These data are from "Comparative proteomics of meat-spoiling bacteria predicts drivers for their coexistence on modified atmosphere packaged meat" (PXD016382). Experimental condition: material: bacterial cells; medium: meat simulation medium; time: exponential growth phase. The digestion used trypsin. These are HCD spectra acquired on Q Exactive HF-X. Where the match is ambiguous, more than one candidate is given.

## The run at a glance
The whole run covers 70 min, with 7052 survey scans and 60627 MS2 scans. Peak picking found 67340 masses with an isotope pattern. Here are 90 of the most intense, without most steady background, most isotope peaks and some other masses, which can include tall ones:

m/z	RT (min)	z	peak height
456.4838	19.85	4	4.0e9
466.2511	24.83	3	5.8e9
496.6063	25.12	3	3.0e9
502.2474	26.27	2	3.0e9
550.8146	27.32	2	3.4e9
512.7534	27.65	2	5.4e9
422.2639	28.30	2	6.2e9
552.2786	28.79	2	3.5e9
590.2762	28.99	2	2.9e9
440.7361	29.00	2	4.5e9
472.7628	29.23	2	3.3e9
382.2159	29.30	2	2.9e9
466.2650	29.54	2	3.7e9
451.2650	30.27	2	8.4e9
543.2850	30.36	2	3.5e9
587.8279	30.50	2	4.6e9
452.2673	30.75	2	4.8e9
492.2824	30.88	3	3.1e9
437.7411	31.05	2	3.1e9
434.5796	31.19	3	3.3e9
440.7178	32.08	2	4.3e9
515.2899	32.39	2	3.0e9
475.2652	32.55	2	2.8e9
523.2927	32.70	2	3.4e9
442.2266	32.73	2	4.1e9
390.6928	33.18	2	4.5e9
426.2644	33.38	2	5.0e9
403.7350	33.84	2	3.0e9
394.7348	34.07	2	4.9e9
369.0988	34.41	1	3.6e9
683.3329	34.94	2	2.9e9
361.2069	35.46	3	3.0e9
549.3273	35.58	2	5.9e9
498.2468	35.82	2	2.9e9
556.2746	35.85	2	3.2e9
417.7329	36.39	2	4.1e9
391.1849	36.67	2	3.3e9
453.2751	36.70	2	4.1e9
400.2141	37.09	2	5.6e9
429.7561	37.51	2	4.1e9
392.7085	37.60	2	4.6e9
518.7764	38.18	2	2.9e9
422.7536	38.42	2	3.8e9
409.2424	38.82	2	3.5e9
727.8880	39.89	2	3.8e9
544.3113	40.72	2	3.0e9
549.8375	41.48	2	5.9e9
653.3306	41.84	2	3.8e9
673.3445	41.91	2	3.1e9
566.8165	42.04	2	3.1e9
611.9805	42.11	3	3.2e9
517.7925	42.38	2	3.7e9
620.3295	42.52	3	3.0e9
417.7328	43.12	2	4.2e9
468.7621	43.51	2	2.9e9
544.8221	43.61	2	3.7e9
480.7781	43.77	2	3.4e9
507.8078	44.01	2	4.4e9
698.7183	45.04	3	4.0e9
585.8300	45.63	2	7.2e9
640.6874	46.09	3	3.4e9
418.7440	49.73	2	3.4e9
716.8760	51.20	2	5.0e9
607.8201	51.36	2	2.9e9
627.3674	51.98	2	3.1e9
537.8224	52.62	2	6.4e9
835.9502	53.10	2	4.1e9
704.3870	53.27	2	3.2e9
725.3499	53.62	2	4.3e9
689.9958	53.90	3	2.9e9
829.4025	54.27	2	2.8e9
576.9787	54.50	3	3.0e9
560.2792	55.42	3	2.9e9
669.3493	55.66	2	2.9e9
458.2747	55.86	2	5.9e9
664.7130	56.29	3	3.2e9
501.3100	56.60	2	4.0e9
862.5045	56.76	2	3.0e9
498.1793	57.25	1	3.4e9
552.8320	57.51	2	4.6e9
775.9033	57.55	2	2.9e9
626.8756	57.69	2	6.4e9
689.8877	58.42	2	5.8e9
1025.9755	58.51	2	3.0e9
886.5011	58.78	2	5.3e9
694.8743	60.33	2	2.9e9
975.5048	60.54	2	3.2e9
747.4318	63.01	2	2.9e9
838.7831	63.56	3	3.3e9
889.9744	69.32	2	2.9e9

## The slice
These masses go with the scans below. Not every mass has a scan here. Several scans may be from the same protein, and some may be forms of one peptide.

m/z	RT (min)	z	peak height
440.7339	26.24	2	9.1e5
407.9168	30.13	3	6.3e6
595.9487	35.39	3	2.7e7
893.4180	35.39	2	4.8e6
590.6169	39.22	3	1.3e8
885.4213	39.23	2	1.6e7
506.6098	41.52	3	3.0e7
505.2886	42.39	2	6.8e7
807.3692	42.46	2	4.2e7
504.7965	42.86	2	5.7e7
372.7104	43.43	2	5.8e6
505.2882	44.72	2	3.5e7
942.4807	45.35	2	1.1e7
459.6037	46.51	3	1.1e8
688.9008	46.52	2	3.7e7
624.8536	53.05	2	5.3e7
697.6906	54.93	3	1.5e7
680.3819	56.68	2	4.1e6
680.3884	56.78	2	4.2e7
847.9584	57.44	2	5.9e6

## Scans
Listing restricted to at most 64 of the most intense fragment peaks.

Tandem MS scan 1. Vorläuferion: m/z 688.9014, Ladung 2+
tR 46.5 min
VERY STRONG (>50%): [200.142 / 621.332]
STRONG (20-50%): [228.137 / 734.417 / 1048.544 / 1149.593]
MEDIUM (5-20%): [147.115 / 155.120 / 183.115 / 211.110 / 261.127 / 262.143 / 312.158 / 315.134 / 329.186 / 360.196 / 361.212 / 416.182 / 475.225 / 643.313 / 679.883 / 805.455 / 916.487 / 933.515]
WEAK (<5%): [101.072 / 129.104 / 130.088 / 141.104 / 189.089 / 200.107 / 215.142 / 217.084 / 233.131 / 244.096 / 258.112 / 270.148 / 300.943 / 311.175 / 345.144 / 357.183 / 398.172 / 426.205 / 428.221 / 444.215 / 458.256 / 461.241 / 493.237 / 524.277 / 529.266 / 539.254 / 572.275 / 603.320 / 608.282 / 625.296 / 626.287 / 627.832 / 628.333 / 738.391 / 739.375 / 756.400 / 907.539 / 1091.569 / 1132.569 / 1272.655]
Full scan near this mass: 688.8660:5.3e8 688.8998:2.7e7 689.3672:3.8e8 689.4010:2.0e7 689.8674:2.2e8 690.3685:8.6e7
Peaks accounted for: {"101.07": "a1", "130.09": "y1-17", "147.12": "y1", "258.11": "b2", "329.19": "a3", "357.18": "b3", "524.28": "b5-17", "679.88": "parent-18^2+", "907.54": "y8"}
Likeliest peptide: QEVIALAETFKK 0.90

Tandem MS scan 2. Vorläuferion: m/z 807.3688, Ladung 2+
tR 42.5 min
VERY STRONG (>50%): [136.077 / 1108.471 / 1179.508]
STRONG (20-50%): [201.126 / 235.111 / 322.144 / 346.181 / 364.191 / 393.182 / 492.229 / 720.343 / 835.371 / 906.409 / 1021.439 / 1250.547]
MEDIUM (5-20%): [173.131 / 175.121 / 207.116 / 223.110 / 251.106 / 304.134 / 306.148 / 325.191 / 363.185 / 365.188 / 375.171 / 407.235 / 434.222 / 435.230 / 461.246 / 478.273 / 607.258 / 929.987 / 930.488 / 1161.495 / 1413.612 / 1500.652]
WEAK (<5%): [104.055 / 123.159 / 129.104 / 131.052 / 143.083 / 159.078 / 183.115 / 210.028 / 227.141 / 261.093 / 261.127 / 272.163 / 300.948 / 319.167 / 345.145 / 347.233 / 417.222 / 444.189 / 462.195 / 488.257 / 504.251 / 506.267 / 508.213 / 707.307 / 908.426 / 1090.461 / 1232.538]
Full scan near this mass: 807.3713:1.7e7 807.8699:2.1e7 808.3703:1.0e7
Peaks accounted for: {"104.06": "imm M", "136.08": "imm Y", "143.08": "int. AA", "159.08": "int. AS", "173.13": "a2", "175.12": "y1", "183.12": "b2-18", "201.13": "b2", "207.12": "int. YA-28", "223.11": "int. SY-28", "235.11": "int. YA", "251.11": "int. SY", "304.13": "int. SYA-18", "306.15": "int. YAA", "322.14": "int. SYA", "345.15": "int. AASD", "346.18": "b3-18", "363.19": "y3", "364.19": "b3", "393.18": "int. SYAA", "407.24": "a4", "417.22": "b4-18", "435.23": "b4", "478.27": "a5", "488.26": "b5-18", "492.23": "y4", "506.27": "b5", "607.26": "y5", "707.31": "y13^2+", "720.34": "y6", "835.37": "y7", "906.41": "y8", "1021.44": "y9", "1090.46": "y10-18", "1108.47": "y10", "1161.50": "y11-18", "1179.51": "y11", "1232.54": "y12-18", "1250.55": "y12", "1413.61": "y13", "1500.65": "y14"}
Likeliest peptide: ISYAASDADLDEGMR 0.99

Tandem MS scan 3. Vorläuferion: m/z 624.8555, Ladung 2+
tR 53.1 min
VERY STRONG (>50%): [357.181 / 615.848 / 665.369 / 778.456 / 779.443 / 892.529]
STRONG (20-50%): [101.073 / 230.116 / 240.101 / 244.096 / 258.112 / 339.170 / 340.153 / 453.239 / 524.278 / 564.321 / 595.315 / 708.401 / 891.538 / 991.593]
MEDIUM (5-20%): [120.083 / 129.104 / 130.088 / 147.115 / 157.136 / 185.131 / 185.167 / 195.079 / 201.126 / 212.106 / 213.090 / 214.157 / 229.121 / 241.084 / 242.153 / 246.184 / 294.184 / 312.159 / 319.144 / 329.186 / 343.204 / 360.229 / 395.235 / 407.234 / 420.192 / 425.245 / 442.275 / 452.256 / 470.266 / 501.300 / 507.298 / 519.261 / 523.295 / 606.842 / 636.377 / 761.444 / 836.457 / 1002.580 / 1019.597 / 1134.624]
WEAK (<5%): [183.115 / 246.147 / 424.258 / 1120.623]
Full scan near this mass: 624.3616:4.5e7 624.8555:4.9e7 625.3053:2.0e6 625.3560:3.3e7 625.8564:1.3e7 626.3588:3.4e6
Against scan 1, this peptide measures about 128.09 Da lighter. Recurring here: that scan's b2, b3 and y1. Moved by the same mass: that scan's y8 to 779.44 (y7 here).
Peaks accounted for: {"101.07": "a1", "120.08": "imm F", "129.10": "y1-18", "130.09": "y1-17", "147.12": "y1", "157.14": "int. IA-28", "185.13": "int. IA", "201.13": "int. EV-28", "229.12": "int. EV", "230.12": "a2", "240.10": "b2-18", "241.08": "b2-17", "258.11": "b2", "294.18": "y2", "329.19": "a3", "339.17": "b3-18", "340.15": "b3-17", "357.18": "b3", "395.24": "y3", "452.26": "b4-18", "453.24": "b4-17", "470.27": "b4", "523.30": "b5-18", "524.28": "y4", "595.32": "y5", "615.85": "parent-18^2+", "636.38": "b6-18", "708.40": "y6", "779.44": "y7", "836.46": "b8-18", "892.53": "y8", "991.59": "y9"}
Likeliest peptide: QEVIALAETFK 0.99

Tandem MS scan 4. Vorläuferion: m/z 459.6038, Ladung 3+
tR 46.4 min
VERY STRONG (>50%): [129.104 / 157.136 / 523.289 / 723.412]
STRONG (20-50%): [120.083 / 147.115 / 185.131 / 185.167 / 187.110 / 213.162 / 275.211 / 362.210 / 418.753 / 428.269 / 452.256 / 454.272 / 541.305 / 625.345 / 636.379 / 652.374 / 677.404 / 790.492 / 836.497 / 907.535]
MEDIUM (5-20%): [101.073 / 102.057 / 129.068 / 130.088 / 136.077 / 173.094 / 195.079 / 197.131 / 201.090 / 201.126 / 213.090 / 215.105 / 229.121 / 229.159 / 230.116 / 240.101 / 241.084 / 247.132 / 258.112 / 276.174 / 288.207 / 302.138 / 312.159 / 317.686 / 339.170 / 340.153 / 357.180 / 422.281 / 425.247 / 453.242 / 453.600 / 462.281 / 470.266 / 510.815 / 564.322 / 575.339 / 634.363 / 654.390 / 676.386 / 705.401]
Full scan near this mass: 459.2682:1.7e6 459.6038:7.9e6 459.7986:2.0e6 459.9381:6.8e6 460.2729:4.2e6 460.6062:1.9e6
Same neutral mass as scan 1, in a different charge state and at about the same time. The peaks in common include scan 1's b2, b3, y1 and y8.
Peaks accounted for: {"101.07": "a1", "102.06": "imm E", "120.08": "imm F", "129.10": "y1-18", "130.09": "y1-17", "147.12": "y1", "157.14": "int. IA-28", "173.09": "int. AE-28", "185.13": "int. IA", "185.17": "int. VI-28", "201.09": "int. AE", "201.13": "int. EV-28", "213.16": "int. VI", "229.12": "int. EV", "230.12": "a2", "240.10": "b2-18", "241.08": "b2-17", "258.11": "b2", "275.21": "y2", "276.17": "int. FK", "302.14": "int. AET", "317.69": "y5-18^2+", "339.17": "b3-18", "340.15": "b3-17", "357.18": "b3", "362.21": "y6^2+", "418.75": "y7^2+", "422.28": "y3", "452.26": "b4-18", "453.24": "b4-17", "453.60": "parent-18^3+", "454.27": "y8^2+", "470.27": "b4", "510.82": "y9^2+", "523.29": "b5-18", "541.31": "b5", "634.36": "y5-18", "636.38": "b6-18", "652.37": "y5", "654.39": "b6", "705.40": "y6-18", "723.41": "y6", "836.50": "y7", "907.54": "y8"}
Likeliest peptide: QEVIALAETFKK 0.99

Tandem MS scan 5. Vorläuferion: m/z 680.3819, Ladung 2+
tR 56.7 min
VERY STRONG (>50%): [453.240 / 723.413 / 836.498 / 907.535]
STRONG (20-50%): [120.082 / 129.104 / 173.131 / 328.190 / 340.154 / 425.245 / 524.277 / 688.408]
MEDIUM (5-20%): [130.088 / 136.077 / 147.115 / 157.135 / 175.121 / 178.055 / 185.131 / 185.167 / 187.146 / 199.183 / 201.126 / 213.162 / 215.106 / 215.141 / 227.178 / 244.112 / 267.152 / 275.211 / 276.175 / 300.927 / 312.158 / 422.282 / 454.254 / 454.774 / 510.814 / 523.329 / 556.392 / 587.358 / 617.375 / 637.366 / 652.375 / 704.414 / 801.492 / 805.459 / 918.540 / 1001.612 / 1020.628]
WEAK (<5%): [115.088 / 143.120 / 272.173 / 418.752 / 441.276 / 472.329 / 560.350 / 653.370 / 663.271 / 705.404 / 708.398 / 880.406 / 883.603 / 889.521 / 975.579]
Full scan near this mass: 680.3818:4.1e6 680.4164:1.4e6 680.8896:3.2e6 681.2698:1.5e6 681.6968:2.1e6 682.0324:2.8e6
Compared with scan 4, this peptide measures about 17.04 Da lighter. Shared peaks include scan 4's y2, y3, y5, y6, y7, y7^2+, y8 and y9^2+. Shifted by that mass: that scan's b5 to 524.28.
Peaks accounted for: {"120.08": "imm F", "129.10": "y1-18", "130.09": "y1-17", "147.12": "y1", "157.14": "int. IA-28", "185.13": "int. IA", "185.17": "int. VI-28", "213.16": "int. VI", "275.21": "y2", "276.18": "int. FK", "312.16": "a3", "340.15": "b3", "418.75": "y7^2+", "422.28": "y3", "425.25": "a4", "453.24": "b4", "510.81": "y9^2+", "523.33": "y4", "524.28": "b5", "560.35": "y10^2+", "637.37": "b6", "652.38": "y5", "705.40": "y6-18", "708.40": "b7", "723.41": "y6", "836.50": "y7", "889.52": "y8-18", "907.54": "y8", "1020.63": "y9"}
Likeliest peptide: (-17.03)-QEVIALAETFKK 0.90

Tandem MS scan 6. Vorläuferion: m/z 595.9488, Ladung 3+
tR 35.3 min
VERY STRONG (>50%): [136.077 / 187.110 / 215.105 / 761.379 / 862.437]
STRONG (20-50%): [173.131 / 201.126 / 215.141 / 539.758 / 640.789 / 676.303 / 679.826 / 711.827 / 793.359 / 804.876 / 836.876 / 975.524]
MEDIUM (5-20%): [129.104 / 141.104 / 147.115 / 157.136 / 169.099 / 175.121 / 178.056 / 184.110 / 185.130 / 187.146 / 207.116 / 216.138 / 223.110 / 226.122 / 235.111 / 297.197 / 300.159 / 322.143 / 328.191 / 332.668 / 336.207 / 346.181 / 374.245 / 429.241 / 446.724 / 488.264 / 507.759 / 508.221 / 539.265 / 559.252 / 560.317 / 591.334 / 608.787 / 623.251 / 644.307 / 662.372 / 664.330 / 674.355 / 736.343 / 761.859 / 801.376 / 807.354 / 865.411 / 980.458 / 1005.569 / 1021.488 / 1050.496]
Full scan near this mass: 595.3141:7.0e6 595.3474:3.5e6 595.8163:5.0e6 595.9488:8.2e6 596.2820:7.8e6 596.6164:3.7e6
Compared with scan 2, this peptide measures about 172.10 Da heavier. Recurring here: that scan's b2 and y1. Shifted by that mass, divided by the ion's charge: scan 2's y4 to 664.33 (y5 here), y13^2+ to 793.36 (y14^2+ here).
Peaks accounted for: {"136.08": "imm Y", "173.13": "a2", "175.12": "y1", "201.13": "b2", "300.16": "int. ADL", "322.14": "int. SYA", "332.67": "y5^2+", "346.18": "b3-18", "446.72": "y7^2+", "507.76": "y9-64^2+", "539.76": "y9^2+", "608.79": "y11-64^2+", "640.79": "y11^2+", "644.31": "y12-64^2+", "664.33": "y5", "676.30": "y12^2+", "679.83": "y13-64^2+", "711.83": "y13^2+", "793.36": "y14^2+", "804.88": "y15-64^2+", "836.88": "y15^2+"}
Likeliest peptide: ISYAASDADLDEGM(+15.99)RR 0.99

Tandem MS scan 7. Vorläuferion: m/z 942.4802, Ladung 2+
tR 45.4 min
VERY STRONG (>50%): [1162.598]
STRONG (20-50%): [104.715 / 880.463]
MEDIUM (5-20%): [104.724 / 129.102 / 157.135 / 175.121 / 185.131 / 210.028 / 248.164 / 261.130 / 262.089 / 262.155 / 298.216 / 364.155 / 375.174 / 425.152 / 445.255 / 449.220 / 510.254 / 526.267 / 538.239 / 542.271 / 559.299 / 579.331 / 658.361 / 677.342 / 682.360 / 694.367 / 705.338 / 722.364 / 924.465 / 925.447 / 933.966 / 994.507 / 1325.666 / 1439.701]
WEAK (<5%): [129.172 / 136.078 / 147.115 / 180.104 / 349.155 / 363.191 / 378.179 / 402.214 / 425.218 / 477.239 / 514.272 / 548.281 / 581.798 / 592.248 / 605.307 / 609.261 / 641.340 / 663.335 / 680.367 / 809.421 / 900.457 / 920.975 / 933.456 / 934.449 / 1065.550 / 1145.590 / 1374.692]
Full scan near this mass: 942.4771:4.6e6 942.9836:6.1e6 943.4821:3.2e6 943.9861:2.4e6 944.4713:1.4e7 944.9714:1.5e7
Peaks accounted for: {"136.08": "imm Y", "157.14": "a2", "175.12": "y1", "185.13": "b2", "261.13": "int. LM(+15.99)", "262.09": "int. M(+15.99)N", "262.16": "y2", "298.22": "b3", "375.17": "int. LM(+15.99)N", "425.15": "int. M(+15.99)NY", "425.22": "y3", "445.26": "b4", "526.27": "y4", "538.24": "int. LM(+15.99)NY", "542.27": "b5-17", "559.30": "b5", "581.80": "y11^2+", "658.36": "b6-64", "663.34": "y12^2+", "682.36": "y6", "694.37": "a6", "705.34": "b6-17", "722.36": "b6", "880.46": "y8", "933.97": "parent-17^2+", "994.51": "y9", "1065.55": "y10", "1162.60": "y11", "1325.67": "y12", "1439.70": "y13"}
Likeliest peptide: AILM(+15.99)NYPANPTGVTYSR 0.99

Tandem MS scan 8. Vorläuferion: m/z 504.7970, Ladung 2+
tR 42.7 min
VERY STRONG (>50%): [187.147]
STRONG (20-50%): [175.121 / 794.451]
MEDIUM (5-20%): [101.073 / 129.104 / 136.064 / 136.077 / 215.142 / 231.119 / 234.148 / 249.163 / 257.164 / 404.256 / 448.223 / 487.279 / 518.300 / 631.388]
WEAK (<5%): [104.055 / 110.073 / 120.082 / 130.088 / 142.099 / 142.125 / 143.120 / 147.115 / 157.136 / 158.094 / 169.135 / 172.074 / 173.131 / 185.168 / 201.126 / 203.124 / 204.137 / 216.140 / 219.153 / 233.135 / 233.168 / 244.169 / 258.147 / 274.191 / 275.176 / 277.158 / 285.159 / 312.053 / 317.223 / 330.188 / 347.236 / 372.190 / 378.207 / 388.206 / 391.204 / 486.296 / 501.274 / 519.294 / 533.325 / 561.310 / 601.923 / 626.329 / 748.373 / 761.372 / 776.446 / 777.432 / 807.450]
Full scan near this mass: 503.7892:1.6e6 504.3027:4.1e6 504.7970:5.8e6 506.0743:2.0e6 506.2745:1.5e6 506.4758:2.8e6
Peaks accounted for: {"129.10": "y1-18", "130.09": "y1-17", "136.08": "imm Y", "147.12": "y1", "172.07": "int. NG", "173.13": "int. LS-28", "187.15": "a2", "201.13": "int. LS", "215.14": "b2", "216.14": "y2-18", "234.15": "y2", "249.16": "int. IY-28", "258.15": "int. GLS", "277.16": "int. IY", "285.16": "int. ING", "347.24": "y3", "372.19": "int. NGLS", "378.21": "b3", "391.20": "int. YIN", "404.26": "y4", "448.22": "int. YING", "501.27": "y5-17", "518.30": "y5", "631.39": "y6", "776.45": "y7-18", "777.43": "y7-17", "794.45": "y7"}
Likeliest peptide: TIYINGLSK 0.99

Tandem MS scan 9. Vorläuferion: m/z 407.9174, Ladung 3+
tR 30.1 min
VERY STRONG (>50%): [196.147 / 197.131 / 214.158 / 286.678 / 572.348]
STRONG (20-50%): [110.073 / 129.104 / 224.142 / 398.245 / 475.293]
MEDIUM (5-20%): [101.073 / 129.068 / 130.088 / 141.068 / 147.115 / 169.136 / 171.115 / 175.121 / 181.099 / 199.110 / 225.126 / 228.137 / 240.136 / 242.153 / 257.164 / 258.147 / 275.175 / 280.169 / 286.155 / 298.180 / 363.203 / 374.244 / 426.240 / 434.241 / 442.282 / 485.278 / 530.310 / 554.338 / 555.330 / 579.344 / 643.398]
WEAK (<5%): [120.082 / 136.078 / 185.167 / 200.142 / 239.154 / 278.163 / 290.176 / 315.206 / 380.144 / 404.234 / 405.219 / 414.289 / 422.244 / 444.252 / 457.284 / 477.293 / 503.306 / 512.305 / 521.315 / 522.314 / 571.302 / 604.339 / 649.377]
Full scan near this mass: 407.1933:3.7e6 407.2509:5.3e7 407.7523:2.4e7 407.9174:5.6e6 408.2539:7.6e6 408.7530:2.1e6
Peaks accounted for: {"101.07": "imm Q", "110.07": "imm H", "175.12": "y1", "290.18": "b5^2+", "414.29": "a4", "442.28": "b4", "530.31": "y4", "579.34": "b5", "643.40": "y5"}
Likeliest peptide: RLTAHINQLR 0.90

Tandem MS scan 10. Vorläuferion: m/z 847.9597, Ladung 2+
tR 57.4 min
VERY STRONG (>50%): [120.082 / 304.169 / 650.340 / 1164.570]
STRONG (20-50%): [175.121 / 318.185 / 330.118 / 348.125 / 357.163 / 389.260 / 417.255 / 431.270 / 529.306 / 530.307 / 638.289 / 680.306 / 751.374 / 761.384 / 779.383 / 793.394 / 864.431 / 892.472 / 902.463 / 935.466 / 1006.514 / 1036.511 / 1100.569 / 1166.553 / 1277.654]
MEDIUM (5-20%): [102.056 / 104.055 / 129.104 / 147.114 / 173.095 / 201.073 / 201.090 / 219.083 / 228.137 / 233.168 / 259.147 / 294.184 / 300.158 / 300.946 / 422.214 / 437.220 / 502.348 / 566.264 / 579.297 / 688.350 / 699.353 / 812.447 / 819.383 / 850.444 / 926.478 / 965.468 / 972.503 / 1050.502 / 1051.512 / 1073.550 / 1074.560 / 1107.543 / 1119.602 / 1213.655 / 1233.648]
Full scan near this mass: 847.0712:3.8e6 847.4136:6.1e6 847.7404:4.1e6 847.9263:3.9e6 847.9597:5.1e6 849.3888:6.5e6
Peaks accounted for: {"102.06": "imm E", "104.06": "imm M", "120.08": "imm F", "129.10": "a2", "147.11": "y1", "304.17": "b3", "318.19": "int. GFI", "389.26": "a4", "417.26": "b4", "422.21": "y3", "431.27": "int. GFIL", "638.29": "y5", "751.37": "y6", "850.44": "y7", "965.47": "y8", "1036.51": "y9", "1100.57": "y11-64", "1107.54": "y10", "1164.57": "y11", "1213.66": "y12-64", "1277.65": "y12"}
Likeliest peptide: VGFILGAADVISEM(+15.99)QK as its M+1 isotope 0.99

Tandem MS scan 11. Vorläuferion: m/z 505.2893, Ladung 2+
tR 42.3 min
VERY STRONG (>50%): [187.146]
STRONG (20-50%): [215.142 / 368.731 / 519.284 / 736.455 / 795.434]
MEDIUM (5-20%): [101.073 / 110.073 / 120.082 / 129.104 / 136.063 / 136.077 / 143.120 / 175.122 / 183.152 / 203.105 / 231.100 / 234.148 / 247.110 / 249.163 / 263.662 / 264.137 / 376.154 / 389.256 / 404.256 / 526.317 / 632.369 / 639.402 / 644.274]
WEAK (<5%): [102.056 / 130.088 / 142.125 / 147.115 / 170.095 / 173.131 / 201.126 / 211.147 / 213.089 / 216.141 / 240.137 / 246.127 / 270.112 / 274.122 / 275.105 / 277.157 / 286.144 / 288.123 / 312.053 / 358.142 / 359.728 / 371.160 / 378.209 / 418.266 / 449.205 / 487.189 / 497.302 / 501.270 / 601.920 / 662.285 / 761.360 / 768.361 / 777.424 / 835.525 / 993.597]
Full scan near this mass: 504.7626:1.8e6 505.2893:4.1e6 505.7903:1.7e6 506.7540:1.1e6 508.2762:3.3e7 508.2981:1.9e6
Compared with scan 8, this peptide measures about 0.98 Da heavier. Shared peaks include that scan's b2, b3, y1, y2 and y4. Moved by the same mass: scan 8's y5 to 519.28, y6 to 632.37, y7 to 795.43.
Peaks accounted for: {"129.10": "y1-18", "130.09": "y1-17", "136.08": "imm Y", "147.12": "y1", "173.13": "int. LS-28", "187.15": "a2", "201.13": "int. LS", "215.14": "b2", "234.15": "y2", "249.16": "int. IY-28", "277.16": "int. IY", "286.14": "int. IN(+0.98)G", "378.21": "b3", "404.26": "y4", "449.21": "int. YIN(+0.98)G", "501.27": "y5-18", "519.28": "y5", "632.37": "y6", "777.42": "y7-18", "795.43": "y7"}
Likeliest peptide: TIYIN(+0.98)GLSK 0.99

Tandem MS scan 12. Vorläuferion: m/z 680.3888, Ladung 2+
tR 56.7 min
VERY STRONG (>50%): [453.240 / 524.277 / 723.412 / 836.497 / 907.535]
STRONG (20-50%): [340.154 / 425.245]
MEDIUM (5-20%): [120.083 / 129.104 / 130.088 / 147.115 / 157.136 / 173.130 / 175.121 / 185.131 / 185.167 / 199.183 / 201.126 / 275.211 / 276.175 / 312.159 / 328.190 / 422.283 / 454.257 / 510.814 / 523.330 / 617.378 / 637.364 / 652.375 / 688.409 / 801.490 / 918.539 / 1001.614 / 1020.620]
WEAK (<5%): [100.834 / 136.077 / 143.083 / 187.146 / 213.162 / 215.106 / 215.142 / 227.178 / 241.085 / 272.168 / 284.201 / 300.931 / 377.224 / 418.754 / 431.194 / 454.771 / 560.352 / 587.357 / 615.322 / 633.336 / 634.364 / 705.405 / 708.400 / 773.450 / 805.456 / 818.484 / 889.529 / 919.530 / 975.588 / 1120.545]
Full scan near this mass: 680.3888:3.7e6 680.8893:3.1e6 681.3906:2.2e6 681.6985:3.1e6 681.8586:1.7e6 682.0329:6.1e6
The same precursor as scan 5 and at about the same time. Shared peaks include that scan's y5, y6, y7, y7^2+, y8, y9, y9^2+ and y10^2+.
Peaks accounted for: {"120.08": "imm F", "129.10": "y1-18", "130.09": "y1-17", "147.12": "y1", "157.14": "int. IA-28", "185.13": "int. IA", "185.17": "int. VI-28", "213.16": "int. VI", "241.09": "b2", "275.21": "y2", "276.18": "int. FK", "284.20": "int. VIA", "312.16": "a3", "340.15": "b3", "377.22": "int. TFK", "418.75": "y7^2+", "422.28": "y3", "425.25": "a4", "453.24": "b4", "510.81": "y9^2+", "523.33": "y4", "524.28": "b5", "560.35": "y10^2+", "634.36": "y5-18", "637.36": "b6", "652.38": "y5", "705.41": "y6-18", "708.40": "b7", "723.41": "y6", "818.48": "y7-18", "836.50": "y7", "889.53": "y8-18", "907.54": "y8", "1020.62": "y9"}
Likeliest peptide: (-17.03)-QEVIALAETFKK 0.99

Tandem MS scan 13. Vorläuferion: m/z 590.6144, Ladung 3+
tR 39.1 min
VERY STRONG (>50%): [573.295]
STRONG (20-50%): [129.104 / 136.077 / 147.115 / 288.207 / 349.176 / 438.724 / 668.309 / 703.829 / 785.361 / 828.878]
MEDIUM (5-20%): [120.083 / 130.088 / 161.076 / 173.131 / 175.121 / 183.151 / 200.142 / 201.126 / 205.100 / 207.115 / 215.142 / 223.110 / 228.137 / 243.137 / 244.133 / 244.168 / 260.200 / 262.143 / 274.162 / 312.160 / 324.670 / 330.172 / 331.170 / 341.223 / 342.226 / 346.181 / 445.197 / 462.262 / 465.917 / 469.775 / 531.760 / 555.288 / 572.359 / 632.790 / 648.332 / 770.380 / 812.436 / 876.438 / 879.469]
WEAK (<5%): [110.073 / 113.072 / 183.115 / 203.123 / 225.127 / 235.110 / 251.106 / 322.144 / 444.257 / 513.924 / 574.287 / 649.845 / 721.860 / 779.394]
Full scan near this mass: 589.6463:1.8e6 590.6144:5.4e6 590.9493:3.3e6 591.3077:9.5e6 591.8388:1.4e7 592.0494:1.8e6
Relative to scan 6, this peptide measures about 16.00 Da lighter. The peaks in common include that scan's b2 and y1. Moved by the same mass, divided by the ion's charge: scan 6's y5 to 648.33, y5^2+ to 324.67, y7^2+ to 438.72, y9^2+ to 531.76, y11^2+ to 632.79.
Peaks accounted for: {"136.08": "imm Y", "173.13": "a2", "175.12": "y1", "183.12": "b2-18", "201.13": "b2", "322.14": "int. SYA", "324.67": "y5^2+", "346.18": "b3-18", "438.72": "y7^2+", "444.26": "y3-18", "462.26": "y3", "531.76": "y9^2+", "632.79": "y11^2+", "648.33": "y5", "668.31": "y12^2+", "703.83": "y13^2+", "785.36": "y14^2+", "828.88": "y15^2+", "876.44": "y7"}
Likeliest peptide: ISYAASDADLDEGMRR 0.99

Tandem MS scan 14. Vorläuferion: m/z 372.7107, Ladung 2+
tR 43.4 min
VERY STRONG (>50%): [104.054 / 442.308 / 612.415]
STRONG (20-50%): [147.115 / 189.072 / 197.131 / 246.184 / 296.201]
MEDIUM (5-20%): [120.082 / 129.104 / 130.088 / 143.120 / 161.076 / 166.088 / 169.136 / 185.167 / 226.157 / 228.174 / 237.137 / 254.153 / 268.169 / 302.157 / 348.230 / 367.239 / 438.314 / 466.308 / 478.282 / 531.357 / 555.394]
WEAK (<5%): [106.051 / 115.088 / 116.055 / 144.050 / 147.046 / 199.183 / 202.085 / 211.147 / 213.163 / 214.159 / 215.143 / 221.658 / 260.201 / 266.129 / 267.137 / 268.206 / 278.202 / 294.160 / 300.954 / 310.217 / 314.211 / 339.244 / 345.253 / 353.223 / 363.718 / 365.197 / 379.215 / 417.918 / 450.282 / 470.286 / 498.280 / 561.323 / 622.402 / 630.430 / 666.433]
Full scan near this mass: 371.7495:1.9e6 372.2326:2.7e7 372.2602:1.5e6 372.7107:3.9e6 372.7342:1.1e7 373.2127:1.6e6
Peaks accounted for: {"120.08": "imm F", "166.09": "y1", "237.14": "b2", "267.14": "y2", "294.16": "b3", "365.20": "b4", "478.28": "b5", "561.32": "b6-18"}
Likeliest peptide: VHGALTF 0.55

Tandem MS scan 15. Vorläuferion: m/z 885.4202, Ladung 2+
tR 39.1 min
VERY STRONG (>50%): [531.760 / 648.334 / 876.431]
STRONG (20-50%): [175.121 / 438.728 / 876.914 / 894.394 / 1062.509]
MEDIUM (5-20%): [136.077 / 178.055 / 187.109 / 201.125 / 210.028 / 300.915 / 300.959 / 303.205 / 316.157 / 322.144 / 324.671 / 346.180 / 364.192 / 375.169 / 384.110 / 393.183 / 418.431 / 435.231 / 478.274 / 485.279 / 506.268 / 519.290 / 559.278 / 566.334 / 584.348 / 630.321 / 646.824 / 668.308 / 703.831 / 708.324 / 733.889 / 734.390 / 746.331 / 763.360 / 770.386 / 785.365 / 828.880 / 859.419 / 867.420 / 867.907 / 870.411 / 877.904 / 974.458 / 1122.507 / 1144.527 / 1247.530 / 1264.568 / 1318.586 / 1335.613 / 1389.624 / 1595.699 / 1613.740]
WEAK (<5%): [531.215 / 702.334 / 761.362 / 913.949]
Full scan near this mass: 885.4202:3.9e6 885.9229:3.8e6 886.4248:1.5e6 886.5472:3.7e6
The same neutral mass as scan 13, in a different charge state and at about the same time. Recurring here: scan 13's b2, y1, y5, y9^2+, y12^2+, y13^2+, y14^2+ and y15^2+.
Peaks accounted for: {"136.08": "imm Y", "175.12": "y1", "201.13": "b2", "322.14": "int. SYA", "346.18": "b3-18", "364.19": "b3", "393.18": "int. SYAA", "435.23": "b4", "478.27": "a5", "506.27": "b5", "519.29": "y4", "531.76": "y9^2+", "630.32": "y5-18", "648.33": "y5", "668.31": "y12^2+", "703.83": "y13^2+", "708.32": "b7", "746.33": "y6-17", "761.36": "b8-18", "763.36": "y6", "785.37": "y14^2+", "828.88": "y15^2+", "859.42": "y7-17", "876.91": "parent-17^2+", "894.39": "b9", "974.46": "y8-17", "1062.51": "y9", "1122.51": "b11", "1247.53": "y11-17", "1264.57": "y11", "1318.59": "y12-17", "1335.61": "y12", "1389.62": "y13-17", "1595.70": "b15"}
Likeliest peptide: ISYAASDADLDEGMRR 0.99

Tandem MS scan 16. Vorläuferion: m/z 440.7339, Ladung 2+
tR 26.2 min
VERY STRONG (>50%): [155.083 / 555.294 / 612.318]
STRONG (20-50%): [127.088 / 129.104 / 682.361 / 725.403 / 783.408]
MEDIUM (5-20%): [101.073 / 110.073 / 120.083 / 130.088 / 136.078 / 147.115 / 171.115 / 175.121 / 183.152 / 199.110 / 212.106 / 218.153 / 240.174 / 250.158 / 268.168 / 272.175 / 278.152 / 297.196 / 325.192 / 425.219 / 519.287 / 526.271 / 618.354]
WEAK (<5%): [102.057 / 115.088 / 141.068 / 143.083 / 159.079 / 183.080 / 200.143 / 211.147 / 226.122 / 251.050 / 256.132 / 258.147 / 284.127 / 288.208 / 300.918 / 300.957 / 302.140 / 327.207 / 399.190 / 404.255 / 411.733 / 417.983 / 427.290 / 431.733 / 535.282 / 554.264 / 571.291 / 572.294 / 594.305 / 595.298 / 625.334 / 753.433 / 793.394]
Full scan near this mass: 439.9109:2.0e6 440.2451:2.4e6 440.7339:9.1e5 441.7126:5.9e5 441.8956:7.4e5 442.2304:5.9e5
Relative to scan 7, this peptide measures about 1003.49 Da lighter. Shared peaks include scan 7's y1, y3, y4 and y6.
Peaks accounted for: {"136.08": "imm Y", "171.12": "a2", "175.12": "y1", "199.11": "b2", "256.13": "b3", "425.22": "y3", "431.73": "parent-18^2+", "526.27": "y4", "625.33": "y5", "682.36": "y6", "783.41": "y7"}
Likeliest peptide: PTGVTYSR 0.99

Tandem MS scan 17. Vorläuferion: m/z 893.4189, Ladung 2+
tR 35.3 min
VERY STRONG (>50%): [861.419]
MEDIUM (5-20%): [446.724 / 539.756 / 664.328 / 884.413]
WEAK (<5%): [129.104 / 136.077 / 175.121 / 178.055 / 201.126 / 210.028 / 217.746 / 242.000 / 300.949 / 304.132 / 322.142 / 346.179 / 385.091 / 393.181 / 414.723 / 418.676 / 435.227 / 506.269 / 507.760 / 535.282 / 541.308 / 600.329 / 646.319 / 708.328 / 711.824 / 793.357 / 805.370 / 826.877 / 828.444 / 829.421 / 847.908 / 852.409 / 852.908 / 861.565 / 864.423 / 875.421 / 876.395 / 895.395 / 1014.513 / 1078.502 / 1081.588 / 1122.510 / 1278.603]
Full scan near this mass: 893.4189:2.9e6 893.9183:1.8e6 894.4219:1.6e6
Same neutral mass as scan 6, in a different charge state and at about the same time. Recurring here: scan 6's b2, y1, y5, y9^2+, y13^2+ and y14^2+.
Peaks accounted for: {"136.08": "imm Y", "175.12": "y1", "201.13": "b2", "304.13": "int. SYA-18", "322.14": "int. SYA", "346.18": "b3-18", "393.18": "int. SYAA", "435.23": "b4", "506.27": "b5", "507.76": "y9-64^2+", "535.28": "y4", "539.76": "y9^2+", "600.33": "y5-64", "646.32": "y5-18", "664.33": "y5", "708.33": "b7", "711.82": "y13^2+", "793.36": "y14^2+", "828.44": "y7-64", "861.42": "parent-64^2+", "875.42": "y7-17", "884.41": "parent-18^2+", "1014.51": "y9-64", "1078.50": "y9", "1122.51": "b11"}
Likeliest peptide: ISYAASDADLDEGM(+15.99)RR 0.99

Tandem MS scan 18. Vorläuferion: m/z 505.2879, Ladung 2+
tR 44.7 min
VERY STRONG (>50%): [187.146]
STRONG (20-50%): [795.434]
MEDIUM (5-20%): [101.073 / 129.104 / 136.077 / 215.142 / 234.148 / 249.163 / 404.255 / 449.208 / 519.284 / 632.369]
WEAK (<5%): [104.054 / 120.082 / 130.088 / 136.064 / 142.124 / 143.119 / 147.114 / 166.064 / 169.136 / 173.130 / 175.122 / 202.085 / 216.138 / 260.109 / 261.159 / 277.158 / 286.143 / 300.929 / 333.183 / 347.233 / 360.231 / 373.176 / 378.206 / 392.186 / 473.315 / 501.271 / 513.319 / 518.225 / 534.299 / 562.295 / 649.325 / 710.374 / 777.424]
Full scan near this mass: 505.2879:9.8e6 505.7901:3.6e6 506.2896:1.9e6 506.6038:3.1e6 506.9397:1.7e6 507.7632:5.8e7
Same precursor as scan 11, but 2 min later. The peaks in common include scan 11's b2, b3, y1, y2, y4, y5, y6 and y7.
Peaks accounted for: {"129.10": "y1-18", "130.09": "y1-17", "136.08": "imm Y", "147.11": "y1", "187.15": "a2", "215.14": "b2", "216.14": "y2-18", "234.15": "y2", "249.16": "int. IY-28", "277.16": "int. IY", "286.14": "int. IN(+0.98)G", "347.23": "y3", "373.18": "int. N(+0.98)GLS", "378.21": "b3", "392.19": "int. YIN(+0.98)", "404.26": "y4", "449.21": "int. YIN(+0.98)G", "501.27": "y5-18", "519.28": "y5", "632.37": "y6", "777.42": "y7-18", "795.43": "y7"}
Likeliest peptide: TIYIN(+0.98)GLSK 0.99

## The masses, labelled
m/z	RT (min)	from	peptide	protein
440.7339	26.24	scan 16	PTGVTYSR	Aminotransferase (A0AB35FWW1)
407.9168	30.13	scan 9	RLTAHINQLR	Aminotransferase (A0AB35FWW1)
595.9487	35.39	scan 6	ISYAASDADLDEGM(+15.99)RR	Aminotransferase (A0AB35FWW1)
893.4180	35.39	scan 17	ISYAASDADLDEGM(+15.99)RR	Aminotransferase (A0AB35FWW1)
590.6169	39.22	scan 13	ISYAASDADLDEGMRR	Aminotransferase (A0AB35FWW1)
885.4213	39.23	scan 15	ISYAASDADLDEGMRR	Aminotransferase (A0AB35FWW1)
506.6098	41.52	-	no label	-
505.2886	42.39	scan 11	TIYIN(+0.98)GLSK	Aminotransferase (A0AB35FWW1)
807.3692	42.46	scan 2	ISYAASDADLDEGMR	Aminotransferase (A0AB35FWW1)
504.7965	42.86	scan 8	TIYINGLSK	Aminotransferase (A0AB35FWW1)
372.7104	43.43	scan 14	VHGALTF (uncertain)	Aminotransferase (A0AB35FWW1), if the peptide is right
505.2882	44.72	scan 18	TIYIN(+0.98)GLSK	Aminotransferase (A0AB35FWW1)
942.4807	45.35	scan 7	AILM(+15.99)NYPANPTGVTYSR	Aminotransferase (A0AB35FWW1)
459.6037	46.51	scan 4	QEVIALAETFKK	Aminotransferase (A0AB35FWW1)
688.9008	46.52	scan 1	QEVIALAETFKK	Aminotransferase (A0AB35FWW1)
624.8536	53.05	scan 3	QEVIALAETFK	Aminotransferase (A0AB35FWW1)
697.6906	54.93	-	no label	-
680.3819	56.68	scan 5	(-17.03)-QEVIALAETFKK	Aminotransferase (A0AB35FWW1)
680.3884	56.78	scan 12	(-17.03)-QEVIALAETFKK	Aminotransferase (A0AB35FWW1)
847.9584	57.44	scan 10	VGFILGAADVISEM(+15.99)QK as its M+1 isotope	Aminotransferase (A0AB35FWW1)

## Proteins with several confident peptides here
- Scans 1, 2, 3, 4, 5, 6, 7, 8, 9, 10, 11, 12, 13, 15, 16, 17 and 18: 9 peptides of Aminotransferase (KII88_00870, A0AB35FWW1). These scans cover residues 170-198, 229-237, 246-261 and 366-390 of its 392 residues. Scan 14 may belong here too.